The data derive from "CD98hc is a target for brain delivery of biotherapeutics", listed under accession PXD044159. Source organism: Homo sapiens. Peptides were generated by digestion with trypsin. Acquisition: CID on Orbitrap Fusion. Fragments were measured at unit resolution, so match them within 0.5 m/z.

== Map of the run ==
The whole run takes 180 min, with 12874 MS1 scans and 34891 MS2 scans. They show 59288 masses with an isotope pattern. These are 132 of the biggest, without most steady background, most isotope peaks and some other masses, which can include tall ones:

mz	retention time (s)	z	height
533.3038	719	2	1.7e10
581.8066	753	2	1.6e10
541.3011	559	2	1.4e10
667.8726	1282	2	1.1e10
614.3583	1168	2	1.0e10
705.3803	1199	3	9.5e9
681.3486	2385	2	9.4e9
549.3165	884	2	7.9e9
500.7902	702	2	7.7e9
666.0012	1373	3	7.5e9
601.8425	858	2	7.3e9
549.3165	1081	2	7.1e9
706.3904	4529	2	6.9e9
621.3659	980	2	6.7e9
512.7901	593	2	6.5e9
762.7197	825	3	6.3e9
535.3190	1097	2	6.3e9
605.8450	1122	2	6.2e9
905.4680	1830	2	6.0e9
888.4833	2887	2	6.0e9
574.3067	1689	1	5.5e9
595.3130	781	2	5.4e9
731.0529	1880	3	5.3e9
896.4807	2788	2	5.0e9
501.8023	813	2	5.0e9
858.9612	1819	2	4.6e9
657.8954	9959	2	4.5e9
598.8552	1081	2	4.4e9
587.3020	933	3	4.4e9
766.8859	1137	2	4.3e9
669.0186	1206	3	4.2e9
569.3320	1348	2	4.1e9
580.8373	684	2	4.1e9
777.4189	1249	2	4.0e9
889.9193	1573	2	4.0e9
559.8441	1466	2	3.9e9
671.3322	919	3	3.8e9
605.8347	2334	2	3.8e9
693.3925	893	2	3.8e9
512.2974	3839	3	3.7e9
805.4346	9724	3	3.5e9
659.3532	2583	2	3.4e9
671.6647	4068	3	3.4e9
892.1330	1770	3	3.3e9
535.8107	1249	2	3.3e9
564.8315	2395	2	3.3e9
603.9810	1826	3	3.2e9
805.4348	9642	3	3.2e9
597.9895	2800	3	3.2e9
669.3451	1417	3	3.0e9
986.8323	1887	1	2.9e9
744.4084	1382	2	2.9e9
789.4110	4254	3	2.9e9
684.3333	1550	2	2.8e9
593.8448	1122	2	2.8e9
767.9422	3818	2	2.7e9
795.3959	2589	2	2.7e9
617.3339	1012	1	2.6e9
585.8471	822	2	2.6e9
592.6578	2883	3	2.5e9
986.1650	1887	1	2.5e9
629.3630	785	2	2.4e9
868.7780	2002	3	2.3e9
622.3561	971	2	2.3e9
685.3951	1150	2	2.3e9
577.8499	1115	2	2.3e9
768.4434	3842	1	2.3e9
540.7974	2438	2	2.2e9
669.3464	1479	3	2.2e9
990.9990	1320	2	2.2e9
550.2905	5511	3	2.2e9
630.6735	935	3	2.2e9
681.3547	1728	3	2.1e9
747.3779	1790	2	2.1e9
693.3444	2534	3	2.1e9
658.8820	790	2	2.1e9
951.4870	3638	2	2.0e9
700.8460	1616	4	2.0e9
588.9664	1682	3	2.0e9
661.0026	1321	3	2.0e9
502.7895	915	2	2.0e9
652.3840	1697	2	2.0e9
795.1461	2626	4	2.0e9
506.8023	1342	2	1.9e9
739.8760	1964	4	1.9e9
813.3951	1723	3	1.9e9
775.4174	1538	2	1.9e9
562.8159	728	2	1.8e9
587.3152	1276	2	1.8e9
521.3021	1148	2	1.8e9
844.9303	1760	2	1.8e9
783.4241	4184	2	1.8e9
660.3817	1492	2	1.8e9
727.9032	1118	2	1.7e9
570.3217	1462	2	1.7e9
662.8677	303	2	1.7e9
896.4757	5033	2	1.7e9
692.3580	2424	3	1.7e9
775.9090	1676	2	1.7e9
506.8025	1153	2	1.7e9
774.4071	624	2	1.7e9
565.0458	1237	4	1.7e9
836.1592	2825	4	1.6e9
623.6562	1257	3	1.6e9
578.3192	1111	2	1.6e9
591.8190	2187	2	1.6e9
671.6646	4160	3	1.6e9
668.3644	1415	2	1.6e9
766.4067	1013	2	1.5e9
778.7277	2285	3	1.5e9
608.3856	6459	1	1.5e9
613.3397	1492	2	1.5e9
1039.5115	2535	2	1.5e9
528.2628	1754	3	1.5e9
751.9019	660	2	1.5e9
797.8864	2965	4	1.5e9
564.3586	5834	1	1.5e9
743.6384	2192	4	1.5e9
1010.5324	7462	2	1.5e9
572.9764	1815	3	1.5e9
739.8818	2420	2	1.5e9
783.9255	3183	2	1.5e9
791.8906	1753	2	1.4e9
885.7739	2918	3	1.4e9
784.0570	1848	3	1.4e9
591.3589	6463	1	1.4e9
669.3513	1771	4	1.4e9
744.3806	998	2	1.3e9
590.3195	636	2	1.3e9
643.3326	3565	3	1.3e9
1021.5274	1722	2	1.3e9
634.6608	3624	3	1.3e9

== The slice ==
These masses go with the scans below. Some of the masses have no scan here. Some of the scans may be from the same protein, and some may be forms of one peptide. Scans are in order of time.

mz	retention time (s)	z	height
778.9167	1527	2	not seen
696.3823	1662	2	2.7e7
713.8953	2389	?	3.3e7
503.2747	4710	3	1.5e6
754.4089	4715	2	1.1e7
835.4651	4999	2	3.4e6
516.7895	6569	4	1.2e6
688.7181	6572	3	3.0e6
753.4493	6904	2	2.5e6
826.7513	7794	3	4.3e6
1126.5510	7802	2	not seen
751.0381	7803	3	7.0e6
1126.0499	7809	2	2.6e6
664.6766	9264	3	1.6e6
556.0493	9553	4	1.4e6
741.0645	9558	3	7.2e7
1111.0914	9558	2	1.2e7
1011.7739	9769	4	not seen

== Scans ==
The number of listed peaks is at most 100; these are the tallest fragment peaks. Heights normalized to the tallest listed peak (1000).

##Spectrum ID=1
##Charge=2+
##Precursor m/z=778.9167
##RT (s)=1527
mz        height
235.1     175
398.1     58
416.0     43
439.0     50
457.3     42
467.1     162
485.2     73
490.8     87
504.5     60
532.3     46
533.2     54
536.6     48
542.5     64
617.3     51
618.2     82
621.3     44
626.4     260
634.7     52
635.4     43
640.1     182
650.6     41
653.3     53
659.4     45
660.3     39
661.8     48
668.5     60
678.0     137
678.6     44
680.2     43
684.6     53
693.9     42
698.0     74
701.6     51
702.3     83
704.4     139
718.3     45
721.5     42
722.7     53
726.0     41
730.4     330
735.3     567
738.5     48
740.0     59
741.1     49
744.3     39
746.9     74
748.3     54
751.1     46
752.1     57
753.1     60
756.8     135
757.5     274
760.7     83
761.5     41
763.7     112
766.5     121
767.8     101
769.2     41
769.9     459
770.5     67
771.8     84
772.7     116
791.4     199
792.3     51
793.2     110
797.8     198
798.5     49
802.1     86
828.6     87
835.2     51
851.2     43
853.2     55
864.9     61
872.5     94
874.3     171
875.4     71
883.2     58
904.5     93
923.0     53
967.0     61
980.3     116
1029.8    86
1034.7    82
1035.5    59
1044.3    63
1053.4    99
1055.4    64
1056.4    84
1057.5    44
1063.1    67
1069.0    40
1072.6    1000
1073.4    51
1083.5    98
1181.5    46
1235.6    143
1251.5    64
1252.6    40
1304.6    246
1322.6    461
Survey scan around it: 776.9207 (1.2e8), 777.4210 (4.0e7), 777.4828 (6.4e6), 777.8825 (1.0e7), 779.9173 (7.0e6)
Putative peptide: PHSYPALSAEQK[TMT6plex]
Assignment confidence: secure
From: Fructose-bisphosphate aldolase C (ALDOC, P09972)
Ions assigned: {"y8": 1072.6, "y10": 1322.6, "parent-H2O++": 769.9, "y11++": 730.4, "y10-H2O": 1304.6, "y5": 791.4, "b2": 235.1, "b4-H2O": 467.1, "y9": 1235.6, "y4": 704.4, "b10": 1053.4, "y6": 904.5, "y9++": 618.2, "b4": 485.2, "b7-H2O": 748.3, "b6": 653.3, "y8 isotope": 1073.4, "y5 isotope": 792.3, "y10++": 661.8, "b11": 1181.5, "a4": 457.3}

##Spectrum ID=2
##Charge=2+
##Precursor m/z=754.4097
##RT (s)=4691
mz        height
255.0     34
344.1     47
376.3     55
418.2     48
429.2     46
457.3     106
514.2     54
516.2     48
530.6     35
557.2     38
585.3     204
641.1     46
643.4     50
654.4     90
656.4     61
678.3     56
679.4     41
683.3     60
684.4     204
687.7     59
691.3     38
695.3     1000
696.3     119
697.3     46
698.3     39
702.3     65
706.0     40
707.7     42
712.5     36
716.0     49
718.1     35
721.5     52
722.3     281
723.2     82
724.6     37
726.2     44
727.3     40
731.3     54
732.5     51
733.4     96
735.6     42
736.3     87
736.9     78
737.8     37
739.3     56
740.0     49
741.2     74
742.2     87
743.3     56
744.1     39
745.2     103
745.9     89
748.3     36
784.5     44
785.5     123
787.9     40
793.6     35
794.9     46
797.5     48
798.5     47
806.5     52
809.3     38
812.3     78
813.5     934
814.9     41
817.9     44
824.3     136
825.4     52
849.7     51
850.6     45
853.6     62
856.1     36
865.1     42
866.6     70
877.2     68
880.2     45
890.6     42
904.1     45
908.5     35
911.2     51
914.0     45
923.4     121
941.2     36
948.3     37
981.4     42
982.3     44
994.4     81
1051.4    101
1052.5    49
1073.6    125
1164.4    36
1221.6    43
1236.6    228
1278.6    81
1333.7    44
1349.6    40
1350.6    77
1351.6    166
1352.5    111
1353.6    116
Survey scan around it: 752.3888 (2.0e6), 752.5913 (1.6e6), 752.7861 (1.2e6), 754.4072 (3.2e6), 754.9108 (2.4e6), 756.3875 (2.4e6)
Putative peptide: [TMT6plex]-GGLQVEPYYPR
Assignment confidence: secure
From: Matrix metalloproteinase-28 (MMP28, Q9H239)
Ions assigned: {"y5": 695.3, "b6": 813.5, "b9": 1236.6, "b5": 684.4, "b4": 585.3, "y6": 824.3, "b8": 1073.6, "y7": 923.4, "y5 isotope": 696.3, "b3": 457.3, "parent-H2O++": 745.2, "y8": 1051.4, "a5": 656.4, "y5-NH3": 678.3, "y6 isotope": 825.4, "y8 isotope": 1052.5, "y3-NH3": 418.2, "b2": 344.1, "a3": 429.2, "b10": 1333.7, "y10": 1221.6, "a4": 557.2}

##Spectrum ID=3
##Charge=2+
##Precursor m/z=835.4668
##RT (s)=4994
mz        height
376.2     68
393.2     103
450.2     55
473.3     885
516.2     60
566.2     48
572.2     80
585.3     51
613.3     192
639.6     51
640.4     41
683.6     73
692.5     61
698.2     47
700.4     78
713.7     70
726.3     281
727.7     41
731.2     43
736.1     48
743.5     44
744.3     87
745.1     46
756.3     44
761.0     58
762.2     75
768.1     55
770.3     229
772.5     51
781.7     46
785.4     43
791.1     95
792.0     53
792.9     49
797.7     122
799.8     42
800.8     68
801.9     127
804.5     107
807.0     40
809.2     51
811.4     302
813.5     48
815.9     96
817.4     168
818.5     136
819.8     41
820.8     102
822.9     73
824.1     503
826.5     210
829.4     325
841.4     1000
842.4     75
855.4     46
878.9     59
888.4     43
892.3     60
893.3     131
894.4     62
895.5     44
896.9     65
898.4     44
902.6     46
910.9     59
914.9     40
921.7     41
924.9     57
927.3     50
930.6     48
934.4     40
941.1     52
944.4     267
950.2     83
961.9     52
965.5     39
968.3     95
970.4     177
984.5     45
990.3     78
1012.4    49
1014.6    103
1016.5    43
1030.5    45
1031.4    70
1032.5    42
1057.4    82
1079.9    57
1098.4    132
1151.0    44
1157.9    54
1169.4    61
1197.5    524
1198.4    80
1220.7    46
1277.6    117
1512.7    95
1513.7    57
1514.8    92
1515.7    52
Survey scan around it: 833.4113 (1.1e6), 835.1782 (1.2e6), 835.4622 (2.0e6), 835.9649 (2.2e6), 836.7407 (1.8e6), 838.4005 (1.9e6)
Putative peptide: [TMT6plex]-YGYLN[Deamidated]EQVPK[TMT6plex]
Assignment confidence: secure
From: Matrix metalloproteinase-28 (MMP28, Q9H239)
Ions assigned: {"b5": 841.4, "y2": 473.3, "b8": 1197.5, "y5": 829.4, "y5-H2O": 811.4, "b4": 726.3, "y6": 944.4, "parent-H2O++": 826.5, "b3": 613.3, "b6": 970.4, "b7": 1098.4, "y9": 1277.6, "b1": 393.2, "b8 isotope": 1198.4, "y4": 700.4, "b5 isotope": 842.4, "y1": 376.2, "b2": 450.2, "a3": 585.3, "y8": 1220.7}

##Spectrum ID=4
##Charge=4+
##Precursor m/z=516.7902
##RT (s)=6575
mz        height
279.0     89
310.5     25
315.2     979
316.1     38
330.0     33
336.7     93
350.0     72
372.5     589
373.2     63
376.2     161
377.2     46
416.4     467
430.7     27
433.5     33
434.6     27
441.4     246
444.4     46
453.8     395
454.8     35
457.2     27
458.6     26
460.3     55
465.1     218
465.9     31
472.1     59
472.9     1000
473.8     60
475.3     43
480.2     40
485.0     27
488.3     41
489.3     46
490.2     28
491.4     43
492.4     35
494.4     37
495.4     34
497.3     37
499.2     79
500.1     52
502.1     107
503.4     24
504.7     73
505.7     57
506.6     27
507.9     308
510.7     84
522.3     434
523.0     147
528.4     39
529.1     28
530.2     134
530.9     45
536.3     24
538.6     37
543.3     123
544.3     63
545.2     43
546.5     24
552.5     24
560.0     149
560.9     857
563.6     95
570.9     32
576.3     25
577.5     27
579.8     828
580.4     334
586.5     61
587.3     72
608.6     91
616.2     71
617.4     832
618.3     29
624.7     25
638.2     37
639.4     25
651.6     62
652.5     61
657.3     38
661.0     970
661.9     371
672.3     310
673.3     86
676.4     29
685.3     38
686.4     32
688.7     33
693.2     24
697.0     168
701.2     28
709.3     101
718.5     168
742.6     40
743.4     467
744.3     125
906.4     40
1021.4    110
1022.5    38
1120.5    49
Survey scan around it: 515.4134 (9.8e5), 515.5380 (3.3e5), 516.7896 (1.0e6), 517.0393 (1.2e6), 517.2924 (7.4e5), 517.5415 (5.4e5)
Putative peptide: [TMT6plex]-EIAEAYDVLSDPRK[TMT6plex]
Assignment confidence: secure
From: DnaJ homolog subfamily B member 1 (DNAJB1, P25685)
Ions assigned: {"y6++": 472.9, "y3++": 315.2, "b10++": 661.0, "b8++": 560.9, "b9++": 617.4, "y8++": 579.8, "y5++": 416.4, "b5": 743.4, "y7++": 522.3, "b6++": 453.8, "b4": 672.3, "y11+++": 507.9, "y9+++": 441.4, "y10+++": 465.1, "b11++": 718.5, "y10++": 697.0, "y1": 376.2, "b5 isotope": 744.3, "b3": 543.3, "b7": 1021.4, "b11-H2O++": 709.3, "b4++": 336.7, "b4 isotope": 673.3, "b8": 1120.5, "y1 isotope": 377.2, "b6": 906.4, "b7 isotope": 1022.5}

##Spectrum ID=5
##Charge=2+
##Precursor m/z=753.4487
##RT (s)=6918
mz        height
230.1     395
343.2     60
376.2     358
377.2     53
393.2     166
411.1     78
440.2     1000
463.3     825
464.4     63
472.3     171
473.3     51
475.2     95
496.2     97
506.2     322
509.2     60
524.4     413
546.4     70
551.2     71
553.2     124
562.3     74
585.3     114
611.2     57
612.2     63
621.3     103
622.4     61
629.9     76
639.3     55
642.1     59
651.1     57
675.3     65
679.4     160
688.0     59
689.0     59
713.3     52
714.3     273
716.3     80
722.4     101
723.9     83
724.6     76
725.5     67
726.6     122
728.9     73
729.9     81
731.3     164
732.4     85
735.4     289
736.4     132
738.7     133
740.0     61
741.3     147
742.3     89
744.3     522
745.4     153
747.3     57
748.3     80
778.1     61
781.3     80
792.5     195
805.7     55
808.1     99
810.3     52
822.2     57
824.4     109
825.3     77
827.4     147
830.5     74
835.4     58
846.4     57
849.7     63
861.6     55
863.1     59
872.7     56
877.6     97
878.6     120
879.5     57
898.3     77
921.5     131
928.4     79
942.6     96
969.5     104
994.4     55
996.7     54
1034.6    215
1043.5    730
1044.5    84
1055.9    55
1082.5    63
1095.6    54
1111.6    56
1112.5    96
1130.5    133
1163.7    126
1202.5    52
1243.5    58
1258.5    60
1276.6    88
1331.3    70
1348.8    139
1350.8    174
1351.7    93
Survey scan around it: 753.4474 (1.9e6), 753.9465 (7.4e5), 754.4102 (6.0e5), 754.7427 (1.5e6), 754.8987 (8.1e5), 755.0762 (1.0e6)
Putative peptide: [TMT6plex]-LELEITDSK[TMT6plex]
Assignment confidence: secure
From: General vesicular transport factor p115 (USO1, O60763)
Ions assigned: {"y2": 463.3, "b7": 1043.5, "parent-H2O++": 744.3, "y1": 376.2, "b4": 714.3, "y7": 1034.6, "y5": 792.5, "b2": 472.3, "y4": 679.4, "b5": 827.4, "b8": 1130.5, "y6": 921.5, "y8": 1163.7, "b3": 585.3, "b8-H2O": 1112.5, "b7 isotope": 1044.5, "y2 isotope": 464.4, "b1": 343.2, "y1 isotope": 377.2, "b2 isotope": 473.3}

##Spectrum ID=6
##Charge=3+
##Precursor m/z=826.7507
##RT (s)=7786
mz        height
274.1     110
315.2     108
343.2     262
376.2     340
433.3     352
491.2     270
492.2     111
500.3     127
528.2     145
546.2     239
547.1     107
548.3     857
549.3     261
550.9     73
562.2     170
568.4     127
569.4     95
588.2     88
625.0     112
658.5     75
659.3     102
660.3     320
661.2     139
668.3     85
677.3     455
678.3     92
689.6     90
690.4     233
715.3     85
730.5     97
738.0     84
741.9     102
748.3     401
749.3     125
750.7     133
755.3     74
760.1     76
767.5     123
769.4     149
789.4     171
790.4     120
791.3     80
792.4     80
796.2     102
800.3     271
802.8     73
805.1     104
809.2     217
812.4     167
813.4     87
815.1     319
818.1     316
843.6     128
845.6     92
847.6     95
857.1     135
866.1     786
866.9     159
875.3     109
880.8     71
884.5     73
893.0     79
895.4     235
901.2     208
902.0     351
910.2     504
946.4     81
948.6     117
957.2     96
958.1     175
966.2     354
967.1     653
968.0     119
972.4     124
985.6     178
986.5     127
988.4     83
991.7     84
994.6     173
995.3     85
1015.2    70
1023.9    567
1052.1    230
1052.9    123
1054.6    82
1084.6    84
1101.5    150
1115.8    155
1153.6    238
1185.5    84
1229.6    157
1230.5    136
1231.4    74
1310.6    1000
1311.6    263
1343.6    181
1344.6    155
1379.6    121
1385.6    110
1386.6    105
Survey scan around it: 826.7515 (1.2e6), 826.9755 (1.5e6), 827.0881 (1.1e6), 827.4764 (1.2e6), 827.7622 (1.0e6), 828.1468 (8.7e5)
Putative peptide: TFPTVNPSTGEVIC[Carbamidomethyl]QVAEGDK[TMT6plex]
Assignment confidence: secure
From: Aldehyde dehydrogenase, mitochondrial (ALDH2, P05091)
Ions assigned: {"y3": 548.3, "b16++": 866.1, "y16++": 967.1, "y15++": 910.2, "y4": 677.3, "y5": 748.3, "b18++": 966.2, "y1": 376.2, "b6": 660.3, "y13++": 818.1, "y2": 491.2, "y3 isotope": 549.3, "b5": 546.2, "b20++": 1052.1, "b13": 1343.6, "b19++": 994.6, "y19++": 1115.8, "b13 isotope": 1344.6, "b5-H2O": 528.2, "b6 isotope": 661.2, "y8++": 568.4, "y5 isotope": 749.3, "y12++": 767.5, "y9++": 625.0, "y2 isotope": 492.2, "b5 isotope": 547.1, "y4-H2O": 659.3, "y6": 847.6, "y4 isotope": 678.3}

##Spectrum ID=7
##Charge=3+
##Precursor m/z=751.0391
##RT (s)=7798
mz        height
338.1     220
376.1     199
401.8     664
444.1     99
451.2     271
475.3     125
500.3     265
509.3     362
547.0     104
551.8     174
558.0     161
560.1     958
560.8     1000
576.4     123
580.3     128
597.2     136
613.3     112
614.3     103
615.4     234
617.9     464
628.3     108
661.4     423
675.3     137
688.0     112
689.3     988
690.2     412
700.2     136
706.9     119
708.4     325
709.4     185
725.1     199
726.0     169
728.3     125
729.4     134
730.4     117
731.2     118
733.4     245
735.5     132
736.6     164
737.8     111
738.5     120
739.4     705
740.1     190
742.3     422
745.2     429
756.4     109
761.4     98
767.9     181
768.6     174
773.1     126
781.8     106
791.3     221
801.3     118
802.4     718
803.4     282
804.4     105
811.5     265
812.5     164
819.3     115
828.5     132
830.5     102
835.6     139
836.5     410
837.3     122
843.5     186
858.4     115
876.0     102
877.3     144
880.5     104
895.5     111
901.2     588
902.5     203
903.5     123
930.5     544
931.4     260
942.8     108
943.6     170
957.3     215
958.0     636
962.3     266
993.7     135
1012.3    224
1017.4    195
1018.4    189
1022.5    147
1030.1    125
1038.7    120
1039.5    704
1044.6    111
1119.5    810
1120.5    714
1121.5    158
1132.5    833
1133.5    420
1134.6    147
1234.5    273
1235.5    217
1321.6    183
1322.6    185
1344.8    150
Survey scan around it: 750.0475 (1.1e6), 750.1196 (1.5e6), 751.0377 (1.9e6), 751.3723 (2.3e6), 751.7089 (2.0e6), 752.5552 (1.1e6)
Putative peptide: [TMT6plex]-EGMAALQSDPWQQELYR
Assignment confidence: secure
From: Very long-chain specific acyl-CoA dehydrogenase, mitochondrial (ACADVL, P49748)
Ions assigned: {"b5": 689.3, "y8++": 560.1, "b9": 1132.5, "y8": 1119.5, "b6": 802.4, "y8 isotope": 1120.5, "b15++": 958.0, "b14++": 901.2, "b7": 930.5, "y9++": 617.9, "parent-H2O+++": 745.2, "y10++": 661.4, "b9 isotope": 1133.5, "b5 isotope": 690.2, "y6 or b13++": 836.5, "b8++": 509.3, "y5 or b11++": 708.4, "b6 isotope": 803.4, "y9": 1234.5, "y3": 451.2, "b7 isotope": 931.4, "b10++": 615.4, "y2": 338.1, "y9 isotope": 1235.5, "b8": 1017.4, "y10 isotope": 1322.6, "y10": 1321.6, "y7": 1022.5, "y4": 580.3, "y12++": 781.8}

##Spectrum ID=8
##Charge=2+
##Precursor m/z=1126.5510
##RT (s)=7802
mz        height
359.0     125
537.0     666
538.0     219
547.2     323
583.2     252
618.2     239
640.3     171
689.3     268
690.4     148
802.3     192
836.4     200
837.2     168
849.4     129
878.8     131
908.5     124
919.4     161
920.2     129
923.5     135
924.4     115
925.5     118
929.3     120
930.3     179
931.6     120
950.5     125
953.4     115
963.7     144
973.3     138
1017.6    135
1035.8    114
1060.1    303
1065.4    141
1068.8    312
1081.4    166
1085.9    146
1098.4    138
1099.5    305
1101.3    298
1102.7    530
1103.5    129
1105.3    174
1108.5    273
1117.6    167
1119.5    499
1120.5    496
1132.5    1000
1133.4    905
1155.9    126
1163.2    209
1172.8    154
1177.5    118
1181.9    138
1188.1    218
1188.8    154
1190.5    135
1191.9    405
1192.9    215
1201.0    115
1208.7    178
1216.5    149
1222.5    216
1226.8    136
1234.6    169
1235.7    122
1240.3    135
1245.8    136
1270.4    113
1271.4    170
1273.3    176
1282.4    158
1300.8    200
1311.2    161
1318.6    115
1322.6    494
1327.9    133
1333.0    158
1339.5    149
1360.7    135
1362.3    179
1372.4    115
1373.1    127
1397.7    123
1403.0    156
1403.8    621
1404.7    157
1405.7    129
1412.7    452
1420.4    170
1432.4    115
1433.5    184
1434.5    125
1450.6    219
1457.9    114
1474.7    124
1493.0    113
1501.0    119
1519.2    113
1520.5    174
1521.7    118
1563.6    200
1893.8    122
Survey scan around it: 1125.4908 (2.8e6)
Putative peptide: [TMT6plex]-EGMAALQSDPWQQ[Deamidated]ELYR
Assignment confidence: uncertain
Runners-up: [TMT6plex]-EGMAALQSDPWQ[Deamidated]QELYR - uncertain
The fragments leave the site open.
From: Very long-chain specific acyl-CoA dehydrogenase, mitochondrial (ACADVL, P49748)
Ions assigned (first sequence): {"b9": 1132.5, "b9 isotope": 1133.4, "y8": 1120.5, "y10": 1322.6, "b3": 547.2, "b5": 689.3, "b4 or y9++": 618.2, "y11": 1450.6, "y12": 1563.6, "b6": 802.3, "y11-NH3": 1433.5, "parent-H2O++": 1117.6, "b5 isotope": 690.4, "y11-NH3 isotope": 1434.5, "b11-H2O": 1397.7, "y16": 1893.8}

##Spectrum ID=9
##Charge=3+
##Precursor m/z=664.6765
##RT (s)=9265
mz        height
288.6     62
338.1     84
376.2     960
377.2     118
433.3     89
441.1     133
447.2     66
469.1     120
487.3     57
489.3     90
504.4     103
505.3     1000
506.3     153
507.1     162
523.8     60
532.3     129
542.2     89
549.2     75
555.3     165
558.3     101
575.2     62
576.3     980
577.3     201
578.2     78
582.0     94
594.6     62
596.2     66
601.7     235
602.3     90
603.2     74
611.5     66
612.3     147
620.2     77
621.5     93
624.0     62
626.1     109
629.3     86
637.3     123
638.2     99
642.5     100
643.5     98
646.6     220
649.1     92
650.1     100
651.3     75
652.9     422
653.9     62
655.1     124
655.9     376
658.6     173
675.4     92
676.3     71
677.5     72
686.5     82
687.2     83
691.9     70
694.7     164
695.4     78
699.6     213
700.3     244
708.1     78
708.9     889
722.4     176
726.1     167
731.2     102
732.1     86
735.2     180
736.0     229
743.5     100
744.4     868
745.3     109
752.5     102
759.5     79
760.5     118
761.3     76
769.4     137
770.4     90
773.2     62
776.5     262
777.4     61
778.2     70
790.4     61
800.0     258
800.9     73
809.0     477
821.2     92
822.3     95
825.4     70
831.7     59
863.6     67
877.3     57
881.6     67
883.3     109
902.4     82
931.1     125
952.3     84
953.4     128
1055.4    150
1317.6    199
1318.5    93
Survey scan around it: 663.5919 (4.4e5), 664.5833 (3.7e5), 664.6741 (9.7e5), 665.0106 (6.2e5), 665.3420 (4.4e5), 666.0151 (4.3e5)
Putative peptide: DDPLTNLNTAFDVAEK[TMT6plex]
Assignment confidence: secure
From: Alpha-actinin-1 (ACTN1, P12814)
Ions assigned: {"y2": 505.3, "y3": 576.3, "y1": 376.2, "b13++": 708.9, "b14++": 744.4, "b15++": 809.0, "y12++": 776.5, "b15-H2O++": 800.0, "b11++": 601.7, "y3 isotope": 577.3, "b12": 1317.6, "parent-H2O+++": 658.6, "y11++": 726.1, "y8++": 555.3, "y2 isotope": 506.3, "b10": 1055.4, "y9++": 612.3, "b7": 769.4, "b4": 441.1, "y1 isotope": 377.2, "b8": 883.3, "y3-H2O": 558.3, "b12 isotope": 1318.5, "y4": 675.4, "b8-H2O++": 433.3, "b5": 542.2, "y14++": 881.6, "y5": 790.4, "y2-H2O": 487.3}

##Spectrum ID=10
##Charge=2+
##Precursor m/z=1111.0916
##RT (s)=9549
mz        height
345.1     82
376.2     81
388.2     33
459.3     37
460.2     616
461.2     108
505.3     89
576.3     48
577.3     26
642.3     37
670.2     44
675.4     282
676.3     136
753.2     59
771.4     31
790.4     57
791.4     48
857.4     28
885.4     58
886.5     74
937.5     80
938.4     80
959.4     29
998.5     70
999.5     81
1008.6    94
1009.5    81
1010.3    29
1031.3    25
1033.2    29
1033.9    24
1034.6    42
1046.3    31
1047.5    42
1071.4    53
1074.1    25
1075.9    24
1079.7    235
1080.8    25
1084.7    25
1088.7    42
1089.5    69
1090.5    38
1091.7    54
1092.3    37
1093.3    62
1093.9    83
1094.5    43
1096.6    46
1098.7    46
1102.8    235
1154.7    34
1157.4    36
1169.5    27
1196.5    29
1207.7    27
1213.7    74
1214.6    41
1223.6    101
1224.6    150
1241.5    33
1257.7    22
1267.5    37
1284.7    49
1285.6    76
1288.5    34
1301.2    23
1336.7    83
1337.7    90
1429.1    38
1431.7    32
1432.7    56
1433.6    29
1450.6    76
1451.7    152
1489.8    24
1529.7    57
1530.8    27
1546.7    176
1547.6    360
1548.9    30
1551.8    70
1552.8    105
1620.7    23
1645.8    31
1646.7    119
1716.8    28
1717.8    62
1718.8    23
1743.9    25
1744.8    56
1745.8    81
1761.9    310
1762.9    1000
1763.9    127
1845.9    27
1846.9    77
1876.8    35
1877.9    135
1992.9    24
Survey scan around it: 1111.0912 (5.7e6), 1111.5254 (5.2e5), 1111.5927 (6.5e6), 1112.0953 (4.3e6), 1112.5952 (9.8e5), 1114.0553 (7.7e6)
Relative to scan 9, the neutral mass is about 229.16 Da heavier. The peaks in common include that scan's y1, y2, y3, y4 and y5. Shifted by that mass: that scan's b4 to 670.2, b5 to 771.4, b7 to 998.5, b10 to 1284.7, b12 to 1546.7.
Putative peptide: [TMT6plex]-DDPLTNLNTAFDVAEK[TMT6plex]
Assignment confidence: secure
From: Alpha-actinin-1 (ACTN1, P12814)
Ions assigned: {"b2": 460.2, "y14": 1761.9, "y4": 675.4, "parent-NH3++": 1102.8, "b12": 1546.7, "y4 isotope": 676.3, "b2 isotope": 461.2, "y9": 1223.6, "y7": 1008.6, "y2": 505.3, "y10": 1336.7, "b1": 345.1, "y1": 376.2, "y6": 937.5, "y11": 1450.6, "y12": 1551.8, "b7": 998.5, "b6": 885.4, "b12-NH3": 1529.7, "y5": 790.4, "y11-H2O": 1432.7, "y14-NH3": 1744.8, "b10": 1284.7, "y3": 576.3, "b4": 670.2, "b8-H2O": 1094.5, "b10-NH3": 1267.5, "a4": 642.3, "b11": 1431.7, "b5": 771.4, "b13": 1645.8, "b9-NH3": 1196.5, "y11-H2O isotope": 1433.6, "a6": 857.4, "b14": 1716.8, "b12-NH3 isotope": 1530.8, "b15": 1845.9, "y14-H2O": 1743.9}

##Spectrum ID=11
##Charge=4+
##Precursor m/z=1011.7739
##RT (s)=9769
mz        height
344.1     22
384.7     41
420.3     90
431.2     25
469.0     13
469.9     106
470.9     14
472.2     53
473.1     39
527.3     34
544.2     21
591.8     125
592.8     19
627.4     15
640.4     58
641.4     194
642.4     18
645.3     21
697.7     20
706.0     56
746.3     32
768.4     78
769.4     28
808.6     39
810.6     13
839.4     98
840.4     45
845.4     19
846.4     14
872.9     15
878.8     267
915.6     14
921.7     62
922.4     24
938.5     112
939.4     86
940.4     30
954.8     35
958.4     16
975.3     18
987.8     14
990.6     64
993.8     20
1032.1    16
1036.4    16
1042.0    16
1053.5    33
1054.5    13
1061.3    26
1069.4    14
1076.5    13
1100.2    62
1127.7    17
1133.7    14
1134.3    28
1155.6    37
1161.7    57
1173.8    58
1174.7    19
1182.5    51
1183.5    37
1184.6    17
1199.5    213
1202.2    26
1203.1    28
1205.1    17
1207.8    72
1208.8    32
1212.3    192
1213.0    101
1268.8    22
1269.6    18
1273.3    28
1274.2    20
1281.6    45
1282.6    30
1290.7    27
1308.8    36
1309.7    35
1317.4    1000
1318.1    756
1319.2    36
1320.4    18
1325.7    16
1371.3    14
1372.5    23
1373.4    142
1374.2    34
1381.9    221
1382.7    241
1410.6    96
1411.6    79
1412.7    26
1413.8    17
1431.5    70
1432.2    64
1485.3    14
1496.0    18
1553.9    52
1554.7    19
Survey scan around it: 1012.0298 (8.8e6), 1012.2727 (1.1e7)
Putative peptide: [TMT6plex]-IEPAQAVDEVEPLPEDYYTRPVN[Deamidated]LTEVTTLQQR
Assignment confidence: uncertain
Runners-up: [TMT6plex]-IEPAQAVDEVEPLPEDYYTRPVNLTEVTTLQQR via the M+1 peak - outside chance
The extra dalton could be deamidation or an isotope peak.
From: Dynactin subunit 4 (DCTN4, Q9UJW0), if the peptide is right
Ions assigned (first sequence): {"y22++": 1317.4, "y22+++ or y15++": 878.8, "y23++": 1381.9, "b10++": 641.4, "y20++": 1212.3, "y23-H2O++": 1373.4, "b9++": 591.8, "b7": 938.5, "b7++": 469.9, "b6": 839.4, "b11": 1410.6, "b6++": 420.3, "b7 isotope": 939.4, "b11 isotope": 1411.6, "b5": 768.4, "b4": 640.4, "b2": 472.2, "y26++": 1553.9, "b9": 1182.5, "b6 isotope": 840.4, "b10": 1281.6, "b9 isotope": 1183.5, "b8": 1053.5, "y6": 746.3, "b10 isotope": 1282.6, "b5 isotope": 769.4, "b20++": 1273.3, "y3": 431.2, "y4": 544.2, "y5": 645.3, "b8 isotope": 1054.5}

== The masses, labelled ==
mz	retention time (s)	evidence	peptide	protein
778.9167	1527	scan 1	PHSYPALSAEQK[TMT6plex]	ALDOC
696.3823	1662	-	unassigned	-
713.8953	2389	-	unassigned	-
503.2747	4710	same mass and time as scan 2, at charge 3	[TMT6plex]-GGLQVEPYYPR	MMP28
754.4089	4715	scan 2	[TMT6plex]-GGLQVEPYYPR	MMP28
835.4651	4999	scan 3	[TMT6plex]-YGYLN[Deamidated]EQVPK[TMT6plex]	MMP28
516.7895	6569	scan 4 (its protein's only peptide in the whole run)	[TMT6plex]-EIAEAYDVLSDPRK[TMT6plex]	DNAJB1 (rests on one peptide)
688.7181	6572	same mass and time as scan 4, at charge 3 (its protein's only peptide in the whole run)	[TMT6plex]-EIAEAYDVLSDPRK[TMT6plex]	DNAJB1 (rests on one peptide)
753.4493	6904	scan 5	[TMT6plex]-LELEITDSK[TMT6plex]	USO1
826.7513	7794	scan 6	TFPTVNPSTGEVIC[Carbamidomethyl]QVAEGDK[TMT6plex]	ALDH2
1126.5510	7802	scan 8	[TMT6plex]-EGMAALQSDPWQQ[Deamidated]ELYR (site uncertain)	ACADVL
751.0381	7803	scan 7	[TMT6plex]-EGMAALQSDPWQQELYR	ACADVL
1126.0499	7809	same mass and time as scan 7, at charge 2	[TMT6plex]-EGMAALQSDPWQQELYR	ACADVL
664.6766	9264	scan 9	DDPLTNLNTAFDVAEK[TMT6plex]	ACTN1
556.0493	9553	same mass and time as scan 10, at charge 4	[TMT6plex]-DDPLTNLNTAFDVAEK[TMT6plex]	ACTN1
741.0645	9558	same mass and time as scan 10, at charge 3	[TMT6plex]-DDPLTNLNTAFDVAEK[TMT6plex]	ACTN1
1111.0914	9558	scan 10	[TMT6plex]-DDPLTNLNTAFDVAEK[TMT6plex]	ACTN1
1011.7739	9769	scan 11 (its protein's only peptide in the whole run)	[TMT6plex]-IEPAQAVDEVEPLPEDYYTRPVN[Deamidated]LTEVTTLQQR (only a guess)	DCTN4, if the peptide is right (rests on one peptide)

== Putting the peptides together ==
- Scans 2 and 3: 2 peptides of Matrix metalloproteinase-28 (MMP28, Q9H239). These scans cover residues 43-52 and 444-454 of its 520 residues.